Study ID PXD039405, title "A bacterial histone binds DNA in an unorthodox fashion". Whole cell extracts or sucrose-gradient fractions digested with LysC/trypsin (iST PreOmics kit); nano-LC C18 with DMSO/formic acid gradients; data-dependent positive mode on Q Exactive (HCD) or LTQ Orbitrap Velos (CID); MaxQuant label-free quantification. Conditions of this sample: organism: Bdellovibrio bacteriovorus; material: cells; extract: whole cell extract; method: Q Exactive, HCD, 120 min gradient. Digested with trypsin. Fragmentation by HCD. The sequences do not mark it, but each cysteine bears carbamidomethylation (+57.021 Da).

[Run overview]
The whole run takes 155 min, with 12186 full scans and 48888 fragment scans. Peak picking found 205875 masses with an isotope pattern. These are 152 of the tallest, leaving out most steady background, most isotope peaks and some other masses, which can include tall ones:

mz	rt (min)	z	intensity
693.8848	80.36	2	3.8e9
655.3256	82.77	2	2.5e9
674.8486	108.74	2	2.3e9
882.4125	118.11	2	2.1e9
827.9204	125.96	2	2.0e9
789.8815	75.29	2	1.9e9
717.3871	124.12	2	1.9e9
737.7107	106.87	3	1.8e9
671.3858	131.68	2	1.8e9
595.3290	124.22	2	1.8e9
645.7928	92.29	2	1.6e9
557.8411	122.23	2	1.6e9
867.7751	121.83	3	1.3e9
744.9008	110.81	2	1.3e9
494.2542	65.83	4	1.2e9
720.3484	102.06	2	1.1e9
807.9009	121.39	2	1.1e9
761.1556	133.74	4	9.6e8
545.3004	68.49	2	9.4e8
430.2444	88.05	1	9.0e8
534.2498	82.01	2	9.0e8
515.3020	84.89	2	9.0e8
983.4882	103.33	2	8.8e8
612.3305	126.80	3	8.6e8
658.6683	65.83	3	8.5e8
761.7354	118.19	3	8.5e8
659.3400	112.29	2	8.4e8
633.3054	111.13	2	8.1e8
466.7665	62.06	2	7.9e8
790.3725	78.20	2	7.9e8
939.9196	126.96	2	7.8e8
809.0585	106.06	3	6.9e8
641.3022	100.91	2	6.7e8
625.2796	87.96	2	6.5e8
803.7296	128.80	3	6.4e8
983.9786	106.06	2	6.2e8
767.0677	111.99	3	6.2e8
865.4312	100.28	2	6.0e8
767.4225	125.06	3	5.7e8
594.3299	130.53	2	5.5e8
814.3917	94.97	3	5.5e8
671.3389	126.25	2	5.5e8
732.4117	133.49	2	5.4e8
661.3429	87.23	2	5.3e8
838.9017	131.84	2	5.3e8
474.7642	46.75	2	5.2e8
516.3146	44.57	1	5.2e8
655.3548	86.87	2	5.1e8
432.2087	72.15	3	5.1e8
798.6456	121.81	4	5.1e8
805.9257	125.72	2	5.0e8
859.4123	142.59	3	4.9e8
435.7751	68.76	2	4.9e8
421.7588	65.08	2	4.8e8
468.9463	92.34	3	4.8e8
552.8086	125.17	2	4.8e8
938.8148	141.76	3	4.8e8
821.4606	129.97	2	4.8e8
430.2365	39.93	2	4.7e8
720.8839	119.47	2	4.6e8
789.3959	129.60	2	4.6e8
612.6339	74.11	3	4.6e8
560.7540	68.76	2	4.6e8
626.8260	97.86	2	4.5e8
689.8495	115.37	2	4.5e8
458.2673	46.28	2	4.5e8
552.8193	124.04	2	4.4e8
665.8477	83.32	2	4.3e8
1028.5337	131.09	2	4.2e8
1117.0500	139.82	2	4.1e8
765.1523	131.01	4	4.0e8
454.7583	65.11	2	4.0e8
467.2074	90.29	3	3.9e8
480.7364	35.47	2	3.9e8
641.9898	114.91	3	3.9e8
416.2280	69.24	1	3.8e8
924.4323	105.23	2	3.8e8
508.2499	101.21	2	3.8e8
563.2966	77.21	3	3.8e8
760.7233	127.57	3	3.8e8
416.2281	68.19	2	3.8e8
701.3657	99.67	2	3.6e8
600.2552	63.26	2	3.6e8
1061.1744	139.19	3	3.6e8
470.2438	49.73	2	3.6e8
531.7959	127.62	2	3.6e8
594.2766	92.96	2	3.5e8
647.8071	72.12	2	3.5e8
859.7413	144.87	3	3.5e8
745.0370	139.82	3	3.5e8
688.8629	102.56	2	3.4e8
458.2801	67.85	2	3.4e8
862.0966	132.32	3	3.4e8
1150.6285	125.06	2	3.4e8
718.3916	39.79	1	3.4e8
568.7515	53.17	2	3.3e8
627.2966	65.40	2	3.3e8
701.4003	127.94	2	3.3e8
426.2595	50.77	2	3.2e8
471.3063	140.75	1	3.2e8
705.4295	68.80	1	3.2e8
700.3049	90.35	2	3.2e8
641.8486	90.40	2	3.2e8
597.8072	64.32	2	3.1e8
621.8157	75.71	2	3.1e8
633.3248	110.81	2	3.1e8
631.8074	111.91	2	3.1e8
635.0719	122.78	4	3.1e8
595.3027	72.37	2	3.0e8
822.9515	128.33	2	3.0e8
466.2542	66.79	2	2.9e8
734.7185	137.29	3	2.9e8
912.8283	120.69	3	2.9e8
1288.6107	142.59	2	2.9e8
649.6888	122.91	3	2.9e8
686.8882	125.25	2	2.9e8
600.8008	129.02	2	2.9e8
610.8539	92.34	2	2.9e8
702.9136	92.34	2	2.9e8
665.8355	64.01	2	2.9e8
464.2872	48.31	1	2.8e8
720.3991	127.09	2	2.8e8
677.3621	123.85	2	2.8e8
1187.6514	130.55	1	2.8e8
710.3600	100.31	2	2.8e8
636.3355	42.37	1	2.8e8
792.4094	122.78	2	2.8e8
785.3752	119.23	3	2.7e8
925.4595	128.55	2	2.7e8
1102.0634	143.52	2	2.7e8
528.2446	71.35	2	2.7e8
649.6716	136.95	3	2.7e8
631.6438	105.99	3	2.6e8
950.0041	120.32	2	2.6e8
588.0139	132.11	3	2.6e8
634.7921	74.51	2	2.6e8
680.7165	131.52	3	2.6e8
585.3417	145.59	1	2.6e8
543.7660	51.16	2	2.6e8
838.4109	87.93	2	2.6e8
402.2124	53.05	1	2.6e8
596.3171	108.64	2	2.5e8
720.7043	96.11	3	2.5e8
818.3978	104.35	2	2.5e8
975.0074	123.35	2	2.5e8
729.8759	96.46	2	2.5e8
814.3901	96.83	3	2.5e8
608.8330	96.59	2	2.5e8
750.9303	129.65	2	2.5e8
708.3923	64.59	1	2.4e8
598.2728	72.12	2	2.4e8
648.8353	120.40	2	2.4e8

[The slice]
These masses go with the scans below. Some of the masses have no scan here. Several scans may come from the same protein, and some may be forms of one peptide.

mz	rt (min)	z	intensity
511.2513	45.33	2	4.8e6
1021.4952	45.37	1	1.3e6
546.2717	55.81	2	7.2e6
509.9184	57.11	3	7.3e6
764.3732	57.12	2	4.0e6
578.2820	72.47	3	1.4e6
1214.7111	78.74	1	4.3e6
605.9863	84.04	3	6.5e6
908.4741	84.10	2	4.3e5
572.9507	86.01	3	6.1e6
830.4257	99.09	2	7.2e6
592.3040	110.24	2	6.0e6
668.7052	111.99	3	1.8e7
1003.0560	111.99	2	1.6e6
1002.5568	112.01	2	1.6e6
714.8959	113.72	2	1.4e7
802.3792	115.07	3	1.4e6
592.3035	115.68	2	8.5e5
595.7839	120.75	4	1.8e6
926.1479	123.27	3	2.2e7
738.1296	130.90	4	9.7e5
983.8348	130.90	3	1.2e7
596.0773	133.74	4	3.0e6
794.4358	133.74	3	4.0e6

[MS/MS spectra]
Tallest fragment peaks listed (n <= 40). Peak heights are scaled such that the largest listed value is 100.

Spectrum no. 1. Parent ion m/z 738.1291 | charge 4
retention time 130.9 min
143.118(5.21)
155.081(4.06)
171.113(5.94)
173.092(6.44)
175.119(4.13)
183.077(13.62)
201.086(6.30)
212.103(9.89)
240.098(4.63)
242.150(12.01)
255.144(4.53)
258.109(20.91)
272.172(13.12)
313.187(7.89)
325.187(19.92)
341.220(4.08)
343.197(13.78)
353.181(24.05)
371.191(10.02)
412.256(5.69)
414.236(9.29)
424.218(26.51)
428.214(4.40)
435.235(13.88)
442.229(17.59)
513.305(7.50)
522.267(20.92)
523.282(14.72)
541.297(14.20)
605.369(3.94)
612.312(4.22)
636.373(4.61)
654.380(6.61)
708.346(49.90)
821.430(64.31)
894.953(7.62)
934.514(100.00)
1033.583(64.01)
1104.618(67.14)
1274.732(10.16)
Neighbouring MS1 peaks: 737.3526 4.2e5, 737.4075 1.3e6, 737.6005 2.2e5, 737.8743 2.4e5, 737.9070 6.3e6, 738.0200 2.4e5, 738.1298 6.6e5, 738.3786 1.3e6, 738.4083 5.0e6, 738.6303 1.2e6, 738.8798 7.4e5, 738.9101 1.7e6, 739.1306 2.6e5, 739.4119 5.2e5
Ions assigned: y1 +R 175.119 | y6 612.312 | y17++ 894.953
Peptide: IYAENPFLGGVPSTGLLGHVEWPEGPGR, low, 60%
Protein: Pyruvate carboxylase (Bd3578, Q6MHG7), if the peptide is right
Apparently also in the isolation window: EAGLAVIIWSYPR, 2+, precursor 737.91. Ions: b2 201.086 | b3 258.109 | y2 272.172 | b4 371.191 | y3 435.235 | b5 442.229 | y4 522.267 | b6 541.297 | b7 654.380 | y5 708.346 | y6 821.430 | y7 934.514 | y8 1033.583 | y9 1104.618 | y11 1274.732

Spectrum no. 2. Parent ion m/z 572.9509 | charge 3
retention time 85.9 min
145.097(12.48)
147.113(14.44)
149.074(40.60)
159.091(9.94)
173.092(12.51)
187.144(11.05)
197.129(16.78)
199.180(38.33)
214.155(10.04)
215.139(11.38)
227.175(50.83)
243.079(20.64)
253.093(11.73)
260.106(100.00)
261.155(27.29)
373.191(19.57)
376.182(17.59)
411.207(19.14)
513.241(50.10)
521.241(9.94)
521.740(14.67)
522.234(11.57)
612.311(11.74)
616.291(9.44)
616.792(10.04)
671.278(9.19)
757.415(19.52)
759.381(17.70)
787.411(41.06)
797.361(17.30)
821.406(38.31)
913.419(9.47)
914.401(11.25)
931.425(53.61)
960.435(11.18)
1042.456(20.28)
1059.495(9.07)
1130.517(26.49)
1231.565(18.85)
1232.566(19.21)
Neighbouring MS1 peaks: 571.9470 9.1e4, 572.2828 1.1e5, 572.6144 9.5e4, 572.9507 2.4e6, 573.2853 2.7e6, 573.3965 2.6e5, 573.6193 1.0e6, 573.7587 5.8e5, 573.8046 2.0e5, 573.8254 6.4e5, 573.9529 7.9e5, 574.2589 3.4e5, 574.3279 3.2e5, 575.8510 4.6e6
Ions assigned: y1 +K 147.113 | y2 +N 261.155 | y3 +D 376.182 | y4 +H 513.241 | y5 +V 612.311 | y6 +F 759.381 | y8 +GD 931.425 | y9 +Q 1059.495 | y10 +A 1130.517 | y11 +T 1231.565 | y11++ 616.291 | b2 +MQ 260.106 | b3 +I 373.191 | y8-H2O 913.419 | y8-NH3 914.401 | y9-NH3 1042.456 | y9-H2O++ 521.241 | y9-NH3++ 521.740 | b2-NH3 243.079 | int. TA-CO 145.097 | int. TA 173.092 | int. LT-CO 187.144 | int. LT-H2O 197.129 | int. IL-CO 199.180 | int. LT 215.139 | int. IL 227.175 | int. HD 253.093 | y11++ isotope 616.792 | y11 isotope 1232.566
Peptide: MQILTAQGDFVHDNK, very high, 99%
Protein: Pyruvate carboxylase (Bd3578, Q6MHG7)

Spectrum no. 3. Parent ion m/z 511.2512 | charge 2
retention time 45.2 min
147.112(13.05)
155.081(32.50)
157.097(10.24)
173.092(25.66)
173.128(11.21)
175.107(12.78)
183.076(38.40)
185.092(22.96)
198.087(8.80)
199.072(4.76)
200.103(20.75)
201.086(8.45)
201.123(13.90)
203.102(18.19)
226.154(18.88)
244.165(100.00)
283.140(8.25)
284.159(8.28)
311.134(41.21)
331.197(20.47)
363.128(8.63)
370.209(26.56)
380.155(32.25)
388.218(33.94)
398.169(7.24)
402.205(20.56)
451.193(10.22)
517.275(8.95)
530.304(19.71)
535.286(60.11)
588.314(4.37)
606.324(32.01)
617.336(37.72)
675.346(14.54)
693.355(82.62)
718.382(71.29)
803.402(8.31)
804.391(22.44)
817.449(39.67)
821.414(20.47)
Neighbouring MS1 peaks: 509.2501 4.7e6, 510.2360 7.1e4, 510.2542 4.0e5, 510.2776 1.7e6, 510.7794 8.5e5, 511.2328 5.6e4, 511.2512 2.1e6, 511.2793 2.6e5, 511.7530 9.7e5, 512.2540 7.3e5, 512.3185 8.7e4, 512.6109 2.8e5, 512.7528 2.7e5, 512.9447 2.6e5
Ions assigned: y1 +K 147.112 | y2 +P 244.165 | y3 +S 331.197 | y4 +G 388.218 | y5 +F 535.286 | y6 +A 606.324 | y7 +S 693.355 | y8 +Q 821.414 | b2 +EA 201.086 | y2-H2O 226.154 | y4-H2O 370.209 | y5-H2O 517.275 | y6-H2O 588.314 | y7-H2O 675.346 | y8-H2O 803.402 | y8-NH3 804.391 | y8-H2O++ 402.205 | b2-H2O 183.076 | b3-H2O 311.134 | b4-H2O 398.169 | a2 173.092 | int. SP-CO 157.097 | int. SP 185.092 | int. AQ 200.103
Peptide: EAQSAFGSPK, very high, 99%
Protein: Pyruvate carboxylase (Bd3578, Q6MHG7)

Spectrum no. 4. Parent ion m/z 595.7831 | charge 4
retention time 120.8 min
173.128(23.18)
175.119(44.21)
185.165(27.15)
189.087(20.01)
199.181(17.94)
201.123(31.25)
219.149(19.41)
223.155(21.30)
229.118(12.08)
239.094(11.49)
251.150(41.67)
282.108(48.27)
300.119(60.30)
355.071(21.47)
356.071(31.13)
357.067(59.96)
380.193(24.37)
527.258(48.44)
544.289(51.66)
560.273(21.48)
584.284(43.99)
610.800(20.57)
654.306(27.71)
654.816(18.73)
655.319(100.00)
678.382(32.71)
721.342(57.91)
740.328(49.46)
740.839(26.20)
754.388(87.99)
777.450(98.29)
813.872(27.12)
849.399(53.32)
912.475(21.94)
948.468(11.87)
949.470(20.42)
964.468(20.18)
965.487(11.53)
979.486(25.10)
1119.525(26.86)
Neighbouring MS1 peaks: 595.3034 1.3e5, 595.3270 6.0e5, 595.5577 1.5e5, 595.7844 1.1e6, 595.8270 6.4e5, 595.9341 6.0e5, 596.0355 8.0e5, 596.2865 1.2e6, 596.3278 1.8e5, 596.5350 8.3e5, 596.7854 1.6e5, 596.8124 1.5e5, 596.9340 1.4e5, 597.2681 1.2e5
Ions assigned: y1 +R 175.119 | y4 +FFD 584.284 | y5 +H 721.342 | y6 +Q 849.399 | y7 +V 948.468 | y9 +GN 1119.525 | y9++ 560.273 | y10++ +T 610.800 | y11++ +S 654.306 | y13++ +GD 740.328 | y14++ +F 813.872 | b2 +HI 251.150 | b3 +E 380.193 | b4 +F 527.258 | b5 +Q 655.319 | b6 +V 754.388 | a2 223.155 | int. ST 189.087
Peptide: HIEFQVFGDSTGNVQHFFDR, very high, 99%
Protein: Pyruvate carboxylase (Bd3578, Q6MHG7)

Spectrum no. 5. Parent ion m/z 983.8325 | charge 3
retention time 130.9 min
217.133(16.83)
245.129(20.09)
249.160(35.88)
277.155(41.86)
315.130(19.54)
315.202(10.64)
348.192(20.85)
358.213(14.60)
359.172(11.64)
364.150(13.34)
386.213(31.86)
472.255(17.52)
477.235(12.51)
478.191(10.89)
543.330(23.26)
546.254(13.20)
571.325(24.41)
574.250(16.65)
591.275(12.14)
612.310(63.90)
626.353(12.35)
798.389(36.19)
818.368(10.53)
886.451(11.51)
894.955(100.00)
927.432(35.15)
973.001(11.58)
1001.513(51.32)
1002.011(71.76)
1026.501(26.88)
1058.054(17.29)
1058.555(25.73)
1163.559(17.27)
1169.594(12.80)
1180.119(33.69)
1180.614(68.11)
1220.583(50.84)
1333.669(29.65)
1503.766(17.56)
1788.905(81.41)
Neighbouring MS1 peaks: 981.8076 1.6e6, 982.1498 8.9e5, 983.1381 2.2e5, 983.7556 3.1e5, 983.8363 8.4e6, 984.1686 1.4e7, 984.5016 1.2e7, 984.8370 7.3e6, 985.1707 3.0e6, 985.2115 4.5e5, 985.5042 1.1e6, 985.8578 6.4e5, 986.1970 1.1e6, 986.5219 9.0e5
Ions assigned: y4 386.213 | y6 +PE 612.310 | y7 +W 798.389 | y8 +E 927.432 | y9 +V 1026.501 | y10 +H 1163.559 | y11 +G 1220.583 | y12 +L 1333.669 | y17 1788.905 | y17++ 894.955 | y19++ +GV 973.001 | y20++ +G 1001.513 | y21++ +L 1058.054 | y23++ +PF 1180.119 | b2 +IY 277.155 | b3 +A 348.192 | b4 +E 477.235 | b5 +N 591.275 | b22++ 1169.594 | b5-NH3 574.250 | b7-NH3 818.368 | a2 249.160 | int. PF-CO 217.133 | int. PF 245.129 | int. AEN 315.130 | int. PFL 358.213 | int. NPF 359.172 | int. YAE 364.150 | int. NPFL 472.255 | int. YAEN 478.191 | int. PFLGGV 571.325 | y20++ isotope 1002.011 | y21++ isotope 1058.555 | y23++ isotope 1180.614
Peptide: IYAENPFLGGVPSTGLLGHVEWPEGPGR, very high, 99%
Protein: Pyruvate carboxylase (Bd3578, Q6MHG7)

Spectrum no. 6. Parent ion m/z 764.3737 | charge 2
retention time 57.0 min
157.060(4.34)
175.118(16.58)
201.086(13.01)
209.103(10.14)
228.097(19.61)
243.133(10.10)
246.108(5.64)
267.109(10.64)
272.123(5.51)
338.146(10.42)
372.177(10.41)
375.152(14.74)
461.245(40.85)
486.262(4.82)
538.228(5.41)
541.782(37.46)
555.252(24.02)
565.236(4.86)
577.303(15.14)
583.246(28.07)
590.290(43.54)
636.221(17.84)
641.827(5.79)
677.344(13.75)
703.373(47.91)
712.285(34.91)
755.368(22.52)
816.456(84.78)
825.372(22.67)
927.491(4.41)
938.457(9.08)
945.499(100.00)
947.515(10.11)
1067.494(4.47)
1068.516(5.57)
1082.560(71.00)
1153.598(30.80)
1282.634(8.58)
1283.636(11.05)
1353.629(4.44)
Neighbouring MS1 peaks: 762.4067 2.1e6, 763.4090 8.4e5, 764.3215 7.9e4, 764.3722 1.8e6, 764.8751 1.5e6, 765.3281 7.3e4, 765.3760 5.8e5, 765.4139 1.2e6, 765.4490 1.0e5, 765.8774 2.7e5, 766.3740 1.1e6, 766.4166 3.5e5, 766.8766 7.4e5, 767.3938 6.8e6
Ions assigned: y1 +R 175.118 | y4 +SAQ 461.245 | y5 +E 590.290 | y6 +I 703.373 | y7 +L 816.456 | y8 +E 945.499 | y9 +H 1082.560 | y9++ 541.782 | y10 +A 1153.598 | y10++ 577.303 | y11 +E 1282.634 | y11++ 641.827 | y12++ +A 677.344 | b3 +SSA 246.108 | b4 +E 375.152 | b6 +AH 583.246 | b7 +E 712.285 | b8 +L 825.372 | b9 +I 938.457 | b10 +E 1067.494 | b13 +SAQ 1353.629 | y8-H2O 927.491 | b2-H2O 157.060 | b3-H2O 228.097 | b6-H2O 565.236 | a6 555.252 | precursor-H2O++ 755.368 | int. AE 201.086 | int. AH 209.103 | int. EL 243.133 | int. HE 267.109 | int. AEA 272.123 | int. EAH 338.146 | y11 isotope 1283.636
Peptide: SSAEAHELIESAQR, very high, 99%
Protein: Pyruvate carboxylase (Bd3578, Q6MHG7)

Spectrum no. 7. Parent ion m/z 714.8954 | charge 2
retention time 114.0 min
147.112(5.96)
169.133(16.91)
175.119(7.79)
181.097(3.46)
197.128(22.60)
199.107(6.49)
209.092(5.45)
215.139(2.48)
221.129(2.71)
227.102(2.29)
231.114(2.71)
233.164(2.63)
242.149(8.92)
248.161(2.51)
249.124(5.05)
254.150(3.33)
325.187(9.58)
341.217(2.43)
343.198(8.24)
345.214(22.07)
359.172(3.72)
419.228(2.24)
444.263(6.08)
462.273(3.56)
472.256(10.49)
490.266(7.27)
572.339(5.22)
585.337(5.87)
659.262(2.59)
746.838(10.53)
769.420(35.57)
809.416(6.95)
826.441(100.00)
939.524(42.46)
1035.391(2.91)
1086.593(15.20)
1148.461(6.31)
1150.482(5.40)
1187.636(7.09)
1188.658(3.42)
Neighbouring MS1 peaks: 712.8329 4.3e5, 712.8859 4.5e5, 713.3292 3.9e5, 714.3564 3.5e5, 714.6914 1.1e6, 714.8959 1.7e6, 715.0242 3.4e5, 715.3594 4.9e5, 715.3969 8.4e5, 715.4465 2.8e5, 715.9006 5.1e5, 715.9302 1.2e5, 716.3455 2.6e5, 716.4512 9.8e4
Ions assigned: y1 +R 175.119 | y5 585.337 | y7 +PS 769.420 | y8 +G 826.441 | y9 +I 939.524 | y10 +F 1086.593 | y11 +T 1187.636 | b3 +AGL 242.149 | b4 +T 343.198 | b5 +F 490.266 | y8-NH3 809.416 | b4-H2O 325.187 | b5-H2O 472.256 | a5 462.273 | int. LT-H2O 197.128 | int. PE-CO 199.107 | int. PE-H2O 209.092 | int. LT 215.139 | int. TF-CO 221.129 | int. PE 227.102 | int. TF-H2O 231.114 | int. TF 249.124 | int. GLTF 419.228
Peptide: AGLTFIGPSPEAIR, very high, 99%
Protein: Pyruvate carboxylase (Bd3578, Q6MHG7)

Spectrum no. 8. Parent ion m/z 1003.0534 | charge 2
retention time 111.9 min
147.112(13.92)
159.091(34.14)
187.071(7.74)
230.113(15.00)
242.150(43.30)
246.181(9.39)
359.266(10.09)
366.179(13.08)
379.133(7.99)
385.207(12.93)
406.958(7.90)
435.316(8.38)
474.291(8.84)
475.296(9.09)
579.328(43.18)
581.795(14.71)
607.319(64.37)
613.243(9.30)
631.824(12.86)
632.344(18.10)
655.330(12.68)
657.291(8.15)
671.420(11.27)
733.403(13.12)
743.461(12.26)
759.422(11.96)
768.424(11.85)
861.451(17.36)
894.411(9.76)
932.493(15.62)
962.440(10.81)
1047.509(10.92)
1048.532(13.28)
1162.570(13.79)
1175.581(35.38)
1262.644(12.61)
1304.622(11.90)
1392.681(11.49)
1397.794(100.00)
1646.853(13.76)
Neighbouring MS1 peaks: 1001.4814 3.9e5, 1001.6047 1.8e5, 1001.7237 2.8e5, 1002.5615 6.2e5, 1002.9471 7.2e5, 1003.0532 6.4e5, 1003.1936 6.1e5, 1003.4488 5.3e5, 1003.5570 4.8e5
Ions assigned: y1 +K 147.112 | y2 +V 246.181 | y3 +L 359.266 | y4 +D 474.291 | y7 +LGV 743.461 | y13 1397.794 | b2 +LQ 242.150 | b5 +VEH 607.319 | b10 1162.570 | b10++ 581.795 | y15-NH3 1646.853 | int. VEH 366.179 | int. LGVD 385.207 | int. PVTEEV 655.330
Peptide: LQVEHPVTEEVLGVDLVK selected as M+1, high, 90%
Protein: Pyruvate carboxylase (Bd3578, Q6MHG7)

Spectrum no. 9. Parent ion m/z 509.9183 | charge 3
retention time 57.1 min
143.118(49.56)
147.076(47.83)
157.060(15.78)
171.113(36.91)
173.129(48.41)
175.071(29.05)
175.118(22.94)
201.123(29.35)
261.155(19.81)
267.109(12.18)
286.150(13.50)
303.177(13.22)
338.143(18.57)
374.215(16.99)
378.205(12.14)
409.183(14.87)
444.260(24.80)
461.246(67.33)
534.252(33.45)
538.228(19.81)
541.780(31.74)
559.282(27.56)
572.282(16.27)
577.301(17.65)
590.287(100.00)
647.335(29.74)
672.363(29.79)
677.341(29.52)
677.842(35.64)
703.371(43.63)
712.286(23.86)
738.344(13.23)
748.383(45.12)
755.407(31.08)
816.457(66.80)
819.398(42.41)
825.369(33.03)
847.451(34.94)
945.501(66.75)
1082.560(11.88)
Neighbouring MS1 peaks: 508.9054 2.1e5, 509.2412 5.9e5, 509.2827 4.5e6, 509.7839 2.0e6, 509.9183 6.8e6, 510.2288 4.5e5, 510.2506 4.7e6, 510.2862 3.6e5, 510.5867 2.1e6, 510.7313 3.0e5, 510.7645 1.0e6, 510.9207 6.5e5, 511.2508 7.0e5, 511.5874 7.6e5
Same neutral mass as scan 6, at another charge and at about the same time. Shared peaks include that scan's y5, y6, y7, y8, y9, y9++, y10++ and y12++.
Ions assigned: y1 +R 175.118 | y2 +Q 303.177 | y3 +A 374.215 | y4 +S 461.246 | y5 +E 590.287 | y6 +I 703.371 | y7 +L 816.457 | y8 +E 945.501 | y9 +H 1082.560 | y9++ 541.780 | y10++ +A 577.301 | y12++ +AE 677.341 | b2 +SS 175.071 | b7 712.286 | b8 +L 825.369 | b10++ +IE 534.252 | y2-NH3 286.150 | y5-H2O 572.282 | b2-H2O 157.060 | a2 147.076 | int. HE 267.109 | int. EAH 338.143 | int. AEAH 409.183 | y12++ isotope 677.842
Peptide: SSAEAHELIESAQR, very high, 99%
Protein: Pyruvate carboxylase (Bd3578, Q6MHG7)

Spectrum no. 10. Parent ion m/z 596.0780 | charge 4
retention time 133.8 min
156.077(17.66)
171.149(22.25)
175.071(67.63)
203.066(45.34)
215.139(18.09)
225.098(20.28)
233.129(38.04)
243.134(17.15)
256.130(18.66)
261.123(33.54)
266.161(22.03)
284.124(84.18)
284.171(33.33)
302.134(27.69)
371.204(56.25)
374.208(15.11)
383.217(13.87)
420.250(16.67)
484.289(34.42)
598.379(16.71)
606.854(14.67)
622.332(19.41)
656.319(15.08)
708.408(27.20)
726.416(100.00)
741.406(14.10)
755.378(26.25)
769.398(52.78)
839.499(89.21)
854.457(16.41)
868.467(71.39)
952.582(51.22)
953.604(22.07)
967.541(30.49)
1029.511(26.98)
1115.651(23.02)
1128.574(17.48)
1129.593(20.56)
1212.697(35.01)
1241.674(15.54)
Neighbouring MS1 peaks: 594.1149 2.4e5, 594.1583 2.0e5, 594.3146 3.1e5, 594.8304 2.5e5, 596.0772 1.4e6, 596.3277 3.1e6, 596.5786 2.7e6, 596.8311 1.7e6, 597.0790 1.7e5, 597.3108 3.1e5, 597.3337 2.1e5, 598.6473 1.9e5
Ions assigned: y2 +HK 284.171 | y3 +S 371.204 | y4 +L 484.289 | y6 +EI 726.416 | y7 +I 839.499 | y7++ 420.250 | y8 +L 952.582 | y9 +Y 1115.651 | y10 +P 1212.697 | y10++ 606.854 | b2 +DS 203.066 | b3 +V 302.134 | y2-H2O 266.161 | y6-H2O 708.408 | b3-H2O 284.124 | a2 175.071 | int. IE-CO 215.139 | int. SH 225.098 | int. PY-CO 233.129 | int. IE 243.134 | int. PY 261.123 | int. IPY 374.208
Peptide: DSVVFGVHTNIPYLIEILSHK, very high, 99%
Protein: Pyruvate carboxylase (Bd3578, Q6MHG7)

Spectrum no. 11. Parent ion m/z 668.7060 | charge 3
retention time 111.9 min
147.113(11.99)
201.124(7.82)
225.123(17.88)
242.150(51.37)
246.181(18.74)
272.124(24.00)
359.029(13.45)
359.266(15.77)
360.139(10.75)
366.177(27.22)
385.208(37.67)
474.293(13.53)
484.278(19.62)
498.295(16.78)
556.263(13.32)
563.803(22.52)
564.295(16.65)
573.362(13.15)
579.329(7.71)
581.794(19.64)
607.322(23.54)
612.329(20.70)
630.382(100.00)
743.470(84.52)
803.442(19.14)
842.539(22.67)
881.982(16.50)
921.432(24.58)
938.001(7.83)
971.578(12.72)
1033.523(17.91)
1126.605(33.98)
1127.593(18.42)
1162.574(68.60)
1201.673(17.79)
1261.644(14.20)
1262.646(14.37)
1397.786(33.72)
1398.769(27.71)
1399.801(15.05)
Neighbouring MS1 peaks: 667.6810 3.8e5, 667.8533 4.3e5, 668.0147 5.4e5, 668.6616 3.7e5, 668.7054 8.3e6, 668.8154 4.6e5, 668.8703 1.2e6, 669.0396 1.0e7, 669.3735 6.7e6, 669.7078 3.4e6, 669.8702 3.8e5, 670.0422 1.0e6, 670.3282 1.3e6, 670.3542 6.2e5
Ions assigned: y1 +K 147.113 | y2 +V 246.181 | y3 +L 359.266 | y4 +D 474.293 | y5 +V 573.362 | y6 +G 630.382 | y7 +L 743.470 | y8 +V 842.539 | y9 +E 971.578 | y11 +TE 1201.673 | y13 +PV 1397.786 | y16++ +VEH 881.982 | b2 +LQ 242.150 | b5 +VEH 607.322 | b7 +PV 803.442 | b9 +TE 1033.523 | b10 +E 1162.574 | b10++ 581.794 | b11 +V 1261.644 | b2-NH3 225.123 | a5 579.329 | int. VT 201.124 | int. GVD 272.124 | int. TEE 360.139 | int. VEH 366.177 | int. LGVD 385.208 | int. PVTEE 556.263 | b11 isotope 1262.646
Peptide: LQVEHPVTEEVLGVDLVK, very high, 99%
Protein: Pyruvate carboxylase (Bd3578, Q6MHG7)

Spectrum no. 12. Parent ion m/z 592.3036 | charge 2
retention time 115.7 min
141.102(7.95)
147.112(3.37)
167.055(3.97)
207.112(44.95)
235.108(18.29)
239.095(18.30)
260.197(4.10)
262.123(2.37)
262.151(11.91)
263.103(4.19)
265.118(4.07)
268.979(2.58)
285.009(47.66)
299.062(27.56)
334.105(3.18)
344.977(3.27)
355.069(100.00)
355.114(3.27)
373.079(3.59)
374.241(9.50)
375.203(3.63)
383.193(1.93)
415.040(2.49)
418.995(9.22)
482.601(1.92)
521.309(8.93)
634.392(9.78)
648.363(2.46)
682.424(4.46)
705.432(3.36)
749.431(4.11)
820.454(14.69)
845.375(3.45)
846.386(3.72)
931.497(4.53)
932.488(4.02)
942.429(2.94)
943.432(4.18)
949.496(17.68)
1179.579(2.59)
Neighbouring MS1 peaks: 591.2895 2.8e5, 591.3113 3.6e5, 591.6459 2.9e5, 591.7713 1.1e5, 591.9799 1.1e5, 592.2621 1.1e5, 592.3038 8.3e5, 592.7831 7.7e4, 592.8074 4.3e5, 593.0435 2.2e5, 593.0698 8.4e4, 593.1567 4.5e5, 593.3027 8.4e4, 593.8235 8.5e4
Ions assigned: y1 +K 147.112 | y2 +L 260.197 | y3 +N 374.241 | y8 949.496 | b2 +AY 235.108 | a2 207.112
Peptide: AYIEGFENLK, low, 50%; or AYEIGFENLK, very low, 10%
Two adjacent residues could be the other way round.
Protein: Transferase, LIC12162 family (LIC_12162, Q72QF0, Leptospira interrogans), if the peptide is right

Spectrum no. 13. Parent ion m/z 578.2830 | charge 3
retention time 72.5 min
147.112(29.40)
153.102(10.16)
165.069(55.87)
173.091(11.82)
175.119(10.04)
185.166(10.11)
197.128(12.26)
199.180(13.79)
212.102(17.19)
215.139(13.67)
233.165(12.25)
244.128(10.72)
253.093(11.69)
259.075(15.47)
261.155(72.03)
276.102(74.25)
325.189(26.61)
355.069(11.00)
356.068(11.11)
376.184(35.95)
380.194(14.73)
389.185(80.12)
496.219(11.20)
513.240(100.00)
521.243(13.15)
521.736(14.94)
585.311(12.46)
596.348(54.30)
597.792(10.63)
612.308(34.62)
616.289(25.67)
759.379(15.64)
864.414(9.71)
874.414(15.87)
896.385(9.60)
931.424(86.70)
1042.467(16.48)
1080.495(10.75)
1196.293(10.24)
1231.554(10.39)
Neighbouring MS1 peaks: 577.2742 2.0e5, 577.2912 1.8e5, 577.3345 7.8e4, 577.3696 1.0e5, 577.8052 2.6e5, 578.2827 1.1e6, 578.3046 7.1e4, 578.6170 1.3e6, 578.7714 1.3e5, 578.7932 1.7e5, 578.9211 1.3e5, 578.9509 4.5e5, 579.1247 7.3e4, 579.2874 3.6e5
Relative to scan 2, this peptide measures about 16.00 Da heavier. Shared peaks include that scan's y2, y3, y4, y5, y6, y8, y11 and y11++. Moved by the same mass: scan 2's b2 to 276.102, b3 to 389.185.
Ions assigned: y1 +K 147.112 | y2 +N 261.155 | y3 +D 376.184 | y4 +H 513.240 | y5 +V 612.308 | y6 +F 759.379 | y6++ 380.194 | y7 +D 874.414 | y8 +G 931.424 | y11 +TAQ 1231.554 | y11++ 616.289 | b2 +M[+15.9949]Q 276.102 | b3 +I 389.185 | y2-NH3 244.128 | y4-NH3 496.219 | y9-NH3 1042.467 | y9-H2O++ 521.243 | y9-NH3++ 521.736 | b2-CH4SO 212.102 | b2-NH3 259.075 | b3-CH4SO 325.189 | b5-H2O 585.311 | int. TA 173.091 | int. LT-H2O 197.128 | int. LT 215.139 | int. HD 253.093
Peptide: M[+15.9949]QILTAQGDFVHDNK, very high, 99%
Protein: Pyruvate carboxylase (Bd3578, Q6MHG7)

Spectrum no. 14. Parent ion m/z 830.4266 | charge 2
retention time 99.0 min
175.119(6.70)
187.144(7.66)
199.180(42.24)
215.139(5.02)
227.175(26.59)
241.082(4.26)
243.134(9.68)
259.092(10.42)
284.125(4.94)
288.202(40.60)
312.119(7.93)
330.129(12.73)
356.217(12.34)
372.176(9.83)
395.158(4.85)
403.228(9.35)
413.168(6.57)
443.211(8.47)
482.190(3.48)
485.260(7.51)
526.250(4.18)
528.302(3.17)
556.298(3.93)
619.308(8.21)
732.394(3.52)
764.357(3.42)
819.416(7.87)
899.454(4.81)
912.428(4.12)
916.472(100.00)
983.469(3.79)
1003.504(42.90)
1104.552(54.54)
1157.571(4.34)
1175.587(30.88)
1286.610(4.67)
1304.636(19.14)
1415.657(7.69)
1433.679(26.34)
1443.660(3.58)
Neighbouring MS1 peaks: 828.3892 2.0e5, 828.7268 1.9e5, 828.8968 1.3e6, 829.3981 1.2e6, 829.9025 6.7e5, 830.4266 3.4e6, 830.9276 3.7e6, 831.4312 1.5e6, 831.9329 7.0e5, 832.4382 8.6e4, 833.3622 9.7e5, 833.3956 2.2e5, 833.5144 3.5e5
Ions assigned: y1 +R 175.119 | y2 +L 288.202 | y3 +D 403.228 | y5 +TD 619.308 | y6 +L 732.394 | y7 +S 819.416 | y8 +P 916.472 | y9 +S 1003.504 | y10 +T 1104.552 | y11 +A 1175.587 | y12 +E 1304.636 | y13 +E 1433.679 | b2 +II 227.175 | b3 +E 356.217 | b4 +E 485.260 | b5 +A 556.298 | y8-NH3 899.454 | y11-H2O 1157.571 | y12-H2O 1286.610 | y13-H2O 1415.657 | a2 199.180 | a5 528.302 | int. LT-CO 187.144 | int. LT 215.139 | int. EE-H2O 241.082 | int. IE 243.134 | int. EE 259.092 | int. EEA-H2O 312.119 | int. EEA 330.129 | int. IEE 372.176 | int. IEEA 443.211
Peptide: IIEEATSPSLTDDLR, very high, 99%
Protein: Pyruvate carboxylase (Bd3578, Q6MHG7)

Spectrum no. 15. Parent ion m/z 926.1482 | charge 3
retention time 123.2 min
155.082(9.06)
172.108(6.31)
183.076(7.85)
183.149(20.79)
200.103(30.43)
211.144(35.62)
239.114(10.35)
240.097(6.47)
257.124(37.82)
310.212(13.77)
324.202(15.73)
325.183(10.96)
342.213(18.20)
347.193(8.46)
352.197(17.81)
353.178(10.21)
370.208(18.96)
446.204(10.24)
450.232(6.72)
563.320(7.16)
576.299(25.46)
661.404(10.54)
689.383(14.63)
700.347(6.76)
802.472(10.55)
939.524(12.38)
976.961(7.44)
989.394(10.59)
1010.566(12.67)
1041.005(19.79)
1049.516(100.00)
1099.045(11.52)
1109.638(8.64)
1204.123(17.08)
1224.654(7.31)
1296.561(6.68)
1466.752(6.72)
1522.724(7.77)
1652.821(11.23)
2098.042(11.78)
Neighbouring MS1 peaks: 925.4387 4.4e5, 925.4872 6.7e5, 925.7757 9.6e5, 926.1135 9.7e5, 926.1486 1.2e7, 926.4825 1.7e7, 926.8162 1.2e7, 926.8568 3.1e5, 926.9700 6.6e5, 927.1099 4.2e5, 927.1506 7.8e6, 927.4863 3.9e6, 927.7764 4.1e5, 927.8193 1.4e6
Ions assigned: y3 +AEK 347.193 | y5 +TQ 576.299 | y6 +I 689.383 | y7 +L 802.472 | y8 +H 939.524 | y9 +A 1010.566 | y10 +V 1109.638 | y11 +D 1224.654 | y13 +NQ 1466.752 | y15 +GE 1652.821 | y19 2098.042 | y19++ 1049.516 | y20++ +V 1099.045 | y22++ +PL 1204.123 | b2 +QA 200.103 | b3 +G 257.124 | b4 +L 370.208 | y19-NH3++ 1041.005 | b2-NH3 183.076 | b3-H2O 239.114 | b3-NH3 240.097 | b4-H2O 352.197 | b4-NH3 353.178 | b5-NH3 450.232 | b6-NH3 563.320 | b7-H2O 661.404 | a2 172.108 | a4 342.213 | int. PG 155.082 | int. LP-CO 183.149 | int. LP 211.144 | int. PLV 310.212 | int. PGYQ 446.204
Peptide: QAGLPLVPGYQGENQDVAHLITQAEK, very high, 99%
Protein: Pyruvate carboxylase (Bd3578, Q6MHG7)

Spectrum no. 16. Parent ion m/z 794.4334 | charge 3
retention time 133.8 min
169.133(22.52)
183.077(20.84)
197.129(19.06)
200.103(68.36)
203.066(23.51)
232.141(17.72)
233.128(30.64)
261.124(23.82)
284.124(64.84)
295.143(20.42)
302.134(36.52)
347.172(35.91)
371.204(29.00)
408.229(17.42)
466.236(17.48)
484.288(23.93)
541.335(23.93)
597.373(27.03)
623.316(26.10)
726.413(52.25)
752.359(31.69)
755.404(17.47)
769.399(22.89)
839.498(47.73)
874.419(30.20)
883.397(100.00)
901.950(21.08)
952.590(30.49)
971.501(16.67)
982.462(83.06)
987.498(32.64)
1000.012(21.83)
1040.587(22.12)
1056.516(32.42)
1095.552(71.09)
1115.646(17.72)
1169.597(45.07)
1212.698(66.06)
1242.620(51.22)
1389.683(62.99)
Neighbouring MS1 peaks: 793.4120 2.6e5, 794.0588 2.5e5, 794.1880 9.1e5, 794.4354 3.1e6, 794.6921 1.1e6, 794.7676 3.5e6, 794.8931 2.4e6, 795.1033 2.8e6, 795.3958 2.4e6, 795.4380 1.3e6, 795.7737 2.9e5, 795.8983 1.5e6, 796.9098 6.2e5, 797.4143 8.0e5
Same neutral mass as scan 10, in a different charge state and at about the same time. The peaks in common include that scan's b3, y3, y4, y6, y7, y8, y9 and y10.
Ions assigned: y3 +SHK 371.204 | y4 +L 484.288 | y5 +I 597.373 | y6 +E 726.413 | y7 +I 839.498 | y8 +L 952.590 | y9 +Y 1115.646 | y10 +P 1212.698 | y18++ 1040.587 | b2 +DS 203.066 | b3 +V 302.134 | b10 1056.516 | b11 +I 1169.597 | b3-H2O 284.124
Peptide: DSVVFGVHTNIPYLIEILSHK, very high, 99%
Protein: Pyruvate carboxylase (Bd3578, Q6MHG7)

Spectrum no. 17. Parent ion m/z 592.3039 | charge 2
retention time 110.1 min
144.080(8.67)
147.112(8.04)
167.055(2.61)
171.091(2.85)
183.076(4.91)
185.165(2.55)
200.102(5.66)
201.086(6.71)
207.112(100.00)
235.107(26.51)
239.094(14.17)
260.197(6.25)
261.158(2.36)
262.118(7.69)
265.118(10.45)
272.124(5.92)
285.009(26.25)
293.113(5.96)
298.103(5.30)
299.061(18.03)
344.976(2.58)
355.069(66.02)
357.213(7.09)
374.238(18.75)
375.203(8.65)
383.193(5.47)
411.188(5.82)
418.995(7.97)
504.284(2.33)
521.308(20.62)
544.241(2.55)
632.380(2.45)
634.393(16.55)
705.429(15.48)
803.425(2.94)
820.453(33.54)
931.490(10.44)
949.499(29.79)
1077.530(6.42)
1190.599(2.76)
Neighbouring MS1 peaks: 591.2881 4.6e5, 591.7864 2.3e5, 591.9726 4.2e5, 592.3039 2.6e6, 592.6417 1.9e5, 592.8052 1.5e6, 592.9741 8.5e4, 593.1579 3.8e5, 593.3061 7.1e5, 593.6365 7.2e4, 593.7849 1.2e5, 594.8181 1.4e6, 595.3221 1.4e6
Ions assigned: y1 +K 147.112 | y2 +L 260.197 | y3 +N 374.238 | y8 949.499 | b2 +AY 235.107 | y3-NH3 357.213 | y8-H2O 931.490 | a2 207.112
Peptide: AYIEGFENLK, low, 40%; or AYEIGFENLK, very low, 15%
Two adjacent residues could be the other way round.
Protein: Transferase, LIC12162 family (LIC_12162, Q72QF0, Leptospira interrogans), if the peptide is right

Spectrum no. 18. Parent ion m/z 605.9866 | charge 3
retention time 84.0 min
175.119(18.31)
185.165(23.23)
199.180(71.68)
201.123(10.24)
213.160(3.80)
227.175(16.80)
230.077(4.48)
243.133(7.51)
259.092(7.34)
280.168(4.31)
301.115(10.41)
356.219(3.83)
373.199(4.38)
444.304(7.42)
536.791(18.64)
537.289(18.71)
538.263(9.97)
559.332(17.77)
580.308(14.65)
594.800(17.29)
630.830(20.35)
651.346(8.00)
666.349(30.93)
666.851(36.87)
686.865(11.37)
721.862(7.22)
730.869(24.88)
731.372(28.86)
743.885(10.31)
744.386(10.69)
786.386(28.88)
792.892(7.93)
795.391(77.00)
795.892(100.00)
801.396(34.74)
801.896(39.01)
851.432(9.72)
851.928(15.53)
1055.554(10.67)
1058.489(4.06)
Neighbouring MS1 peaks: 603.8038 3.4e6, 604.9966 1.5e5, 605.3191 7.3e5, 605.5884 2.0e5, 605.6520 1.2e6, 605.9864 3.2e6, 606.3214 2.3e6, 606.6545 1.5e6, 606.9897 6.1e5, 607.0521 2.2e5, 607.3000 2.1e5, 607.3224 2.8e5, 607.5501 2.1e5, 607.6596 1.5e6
Against scan 14, the neutral mass is about 156.10 Da heavier. The peaks in common include that scan's b2, b3 and y1. Shifted by that mass: scan 14's y2 to 444.304 (y3 here), y3 to 559.332 (y4 here).
Ions assigned: y1 +R 175.119 | y3 +LR 444.304 | y4 +D 559.332 | y4++ 280.168 | y9++ 536.791 | y10++ +S 580.308 | y11++ +T 630.830 | y12++ +A 666.349 | y13++ +E 730.869 | y14++ +E 795.391 | y15++ +I 851.928 | b2 +II 227.175 | b3 +E 356.219 | b7 744.386 | y9-NH3 1055.554 | y13-H2O++ 721.862 | y14-H2O++ 786.386 | a2 199.180 | int. SL 201.123 | int. IE 243.133 | int. EE 259.092 | y9++ isotope 537.289 | y12++ isotope 666.851 | y13++ isotope 731.372 | y14++ isotope 795.892
Peptide: IIEEATSPSLTDDLRR, very high, 99%
Protein: Pyruvate carboxylase (Bd3578, Q6MHG7)

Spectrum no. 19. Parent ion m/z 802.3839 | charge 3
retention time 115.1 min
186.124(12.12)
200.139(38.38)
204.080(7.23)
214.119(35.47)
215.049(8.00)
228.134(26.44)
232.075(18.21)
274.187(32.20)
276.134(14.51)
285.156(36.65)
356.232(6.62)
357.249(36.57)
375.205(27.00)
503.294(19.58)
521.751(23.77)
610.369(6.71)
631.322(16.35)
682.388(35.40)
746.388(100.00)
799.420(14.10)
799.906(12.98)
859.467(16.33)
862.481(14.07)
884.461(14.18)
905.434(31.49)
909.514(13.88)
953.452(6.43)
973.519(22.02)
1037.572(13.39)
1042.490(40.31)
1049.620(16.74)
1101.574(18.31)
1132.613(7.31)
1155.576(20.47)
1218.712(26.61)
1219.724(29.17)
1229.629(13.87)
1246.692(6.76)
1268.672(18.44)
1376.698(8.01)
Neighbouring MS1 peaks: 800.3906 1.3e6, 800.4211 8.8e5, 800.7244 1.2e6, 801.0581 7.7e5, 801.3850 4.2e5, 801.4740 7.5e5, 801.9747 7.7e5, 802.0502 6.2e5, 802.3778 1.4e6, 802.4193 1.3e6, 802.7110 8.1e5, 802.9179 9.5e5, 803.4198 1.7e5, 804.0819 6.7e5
Ions assigned: y4 503.294 | y8 905.434 | y9 +H 1042.490 | y9++ 521.751 | y10 +L 1155.576 | y11 +L 1268.672 | y14++ +ETV 799.420 | y16++ +GI 884.461 | b2 +AC 232.075 | a2 204.080
Peptide: ACEEM[+15.9949]GIETVLLHSEADINTR selected as M+1, high, 90%
Protein: Pyruvate carboxylase (Bd3578, Q6MHG7)

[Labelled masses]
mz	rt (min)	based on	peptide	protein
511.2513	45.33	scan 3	EAQSAFGSPK	Pyruvate carboxylase (Q6MHG7)
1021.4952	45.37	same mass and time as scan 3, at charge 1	EAQSAFGSPK	Pyruvate carboxylase (Q6MHG7)
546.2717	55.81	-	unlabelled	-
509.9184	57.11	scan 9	SSAEAHELIESAQR	Pyruvate carboxylase (Q6MHG7)
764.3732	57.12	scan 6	SSAEAHELIESAQR	Pyruvate carboxylase (Q6MHG7)
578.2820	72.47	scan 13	M[+15.9949]QILTAQGDFVHDNK	Pyruvate carboxylase (Q6MHG7)
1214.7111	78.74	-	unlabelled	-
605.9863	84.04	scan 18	IIEEATSPSLTDDLRR	Pyruvate carboxylase (Q6MHG7)
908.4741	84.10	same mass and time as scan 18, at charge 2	IIEEATSPSLTDDLRR	Pyruvate carboxylase (Q6MHG7)
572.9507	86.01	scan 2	MQILTAQGDFVHDNK	Pyruvate carboxylase (Q6MHG7)
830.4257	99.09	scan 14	IIEEATSPSLTDDLR	Pyruvate carboxylase (Q6MHG7)
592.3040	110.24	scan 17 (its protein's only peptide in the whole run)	AYIEGFENLK (only a guess)	Transferase, LIC12162 family (Q72QF0), if the peptide is right (rests on one peptide)
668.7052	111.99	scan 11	LQVEHPVTEEVLGVDLVK	Pyruvate carboxylase (Q6MHG7)
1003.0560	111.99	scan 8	LQVEHPVTEEVLGVDLVK selected as M+1	Pyruvate carboxylase (Q6MHG7)
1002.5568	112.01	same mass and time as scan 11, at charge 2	LQVEHPVTEEVLGVDLVK	Pyruvate carboxylase (Q6MHG7)
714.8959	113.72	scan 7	AGLTFIGPSPEAIR	Pyruvate carboxylase (Q6MHG7)
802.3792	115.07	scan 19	ACEEM[+15.9949]GIETVLLHSEADINTR selected as M+1	Pyruvate carboxylase (Q6MHG7)
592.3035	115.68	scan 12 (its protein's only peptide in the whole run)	AYIEGFENLK (only a guess)	Transferase, LIC12162 family (Q72QF0), if the peptide is right (rests on one peptide)
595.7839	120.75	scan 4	HIEFQVFGDSTGNVQHFFDR	Pyruvate carboxylase (Q6MHG7)
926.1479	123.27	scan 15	QAGLPLVPGYQGENQDVAHLITQAEK	Pyruvate carboxylase (Q6MHG7)
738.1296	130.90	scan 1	IYAENPFLGGVPSTGLLGHVEWPEGPGR (uncertain)	Pyruvate carboxylase (Q6MHG7), if the peptide is right
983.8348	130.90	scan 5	IYAENPFLGGVPSTGLLGHVEWPEGPGR	Pyruvate carboxylase (Q6MHG7)
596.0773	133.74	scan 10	DSVVFGVHTNIPYLIEILSHK	Pyruvate carboxylase (Q6MHG7)
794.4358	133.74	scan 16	DSVVFGVHTNIPYLIEILSHK	Pyruvate carboxylase (Q6MHG7)

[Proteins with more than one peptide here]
- Scans 2, 3, 4, 5, 6, 7, 8, 9, 10, 11, 13, 14, 15, 16, 18 and 19: 12 peptides of Pyruvate carboxylase (Bd3578, Q6MHG7). These scans cover residues 22-42, 100-113, 127-152, 175-198, 210-229, 240-255, 294-326, 340-367 and 410-430 of its 492 residues. Scan 1 may belong here too.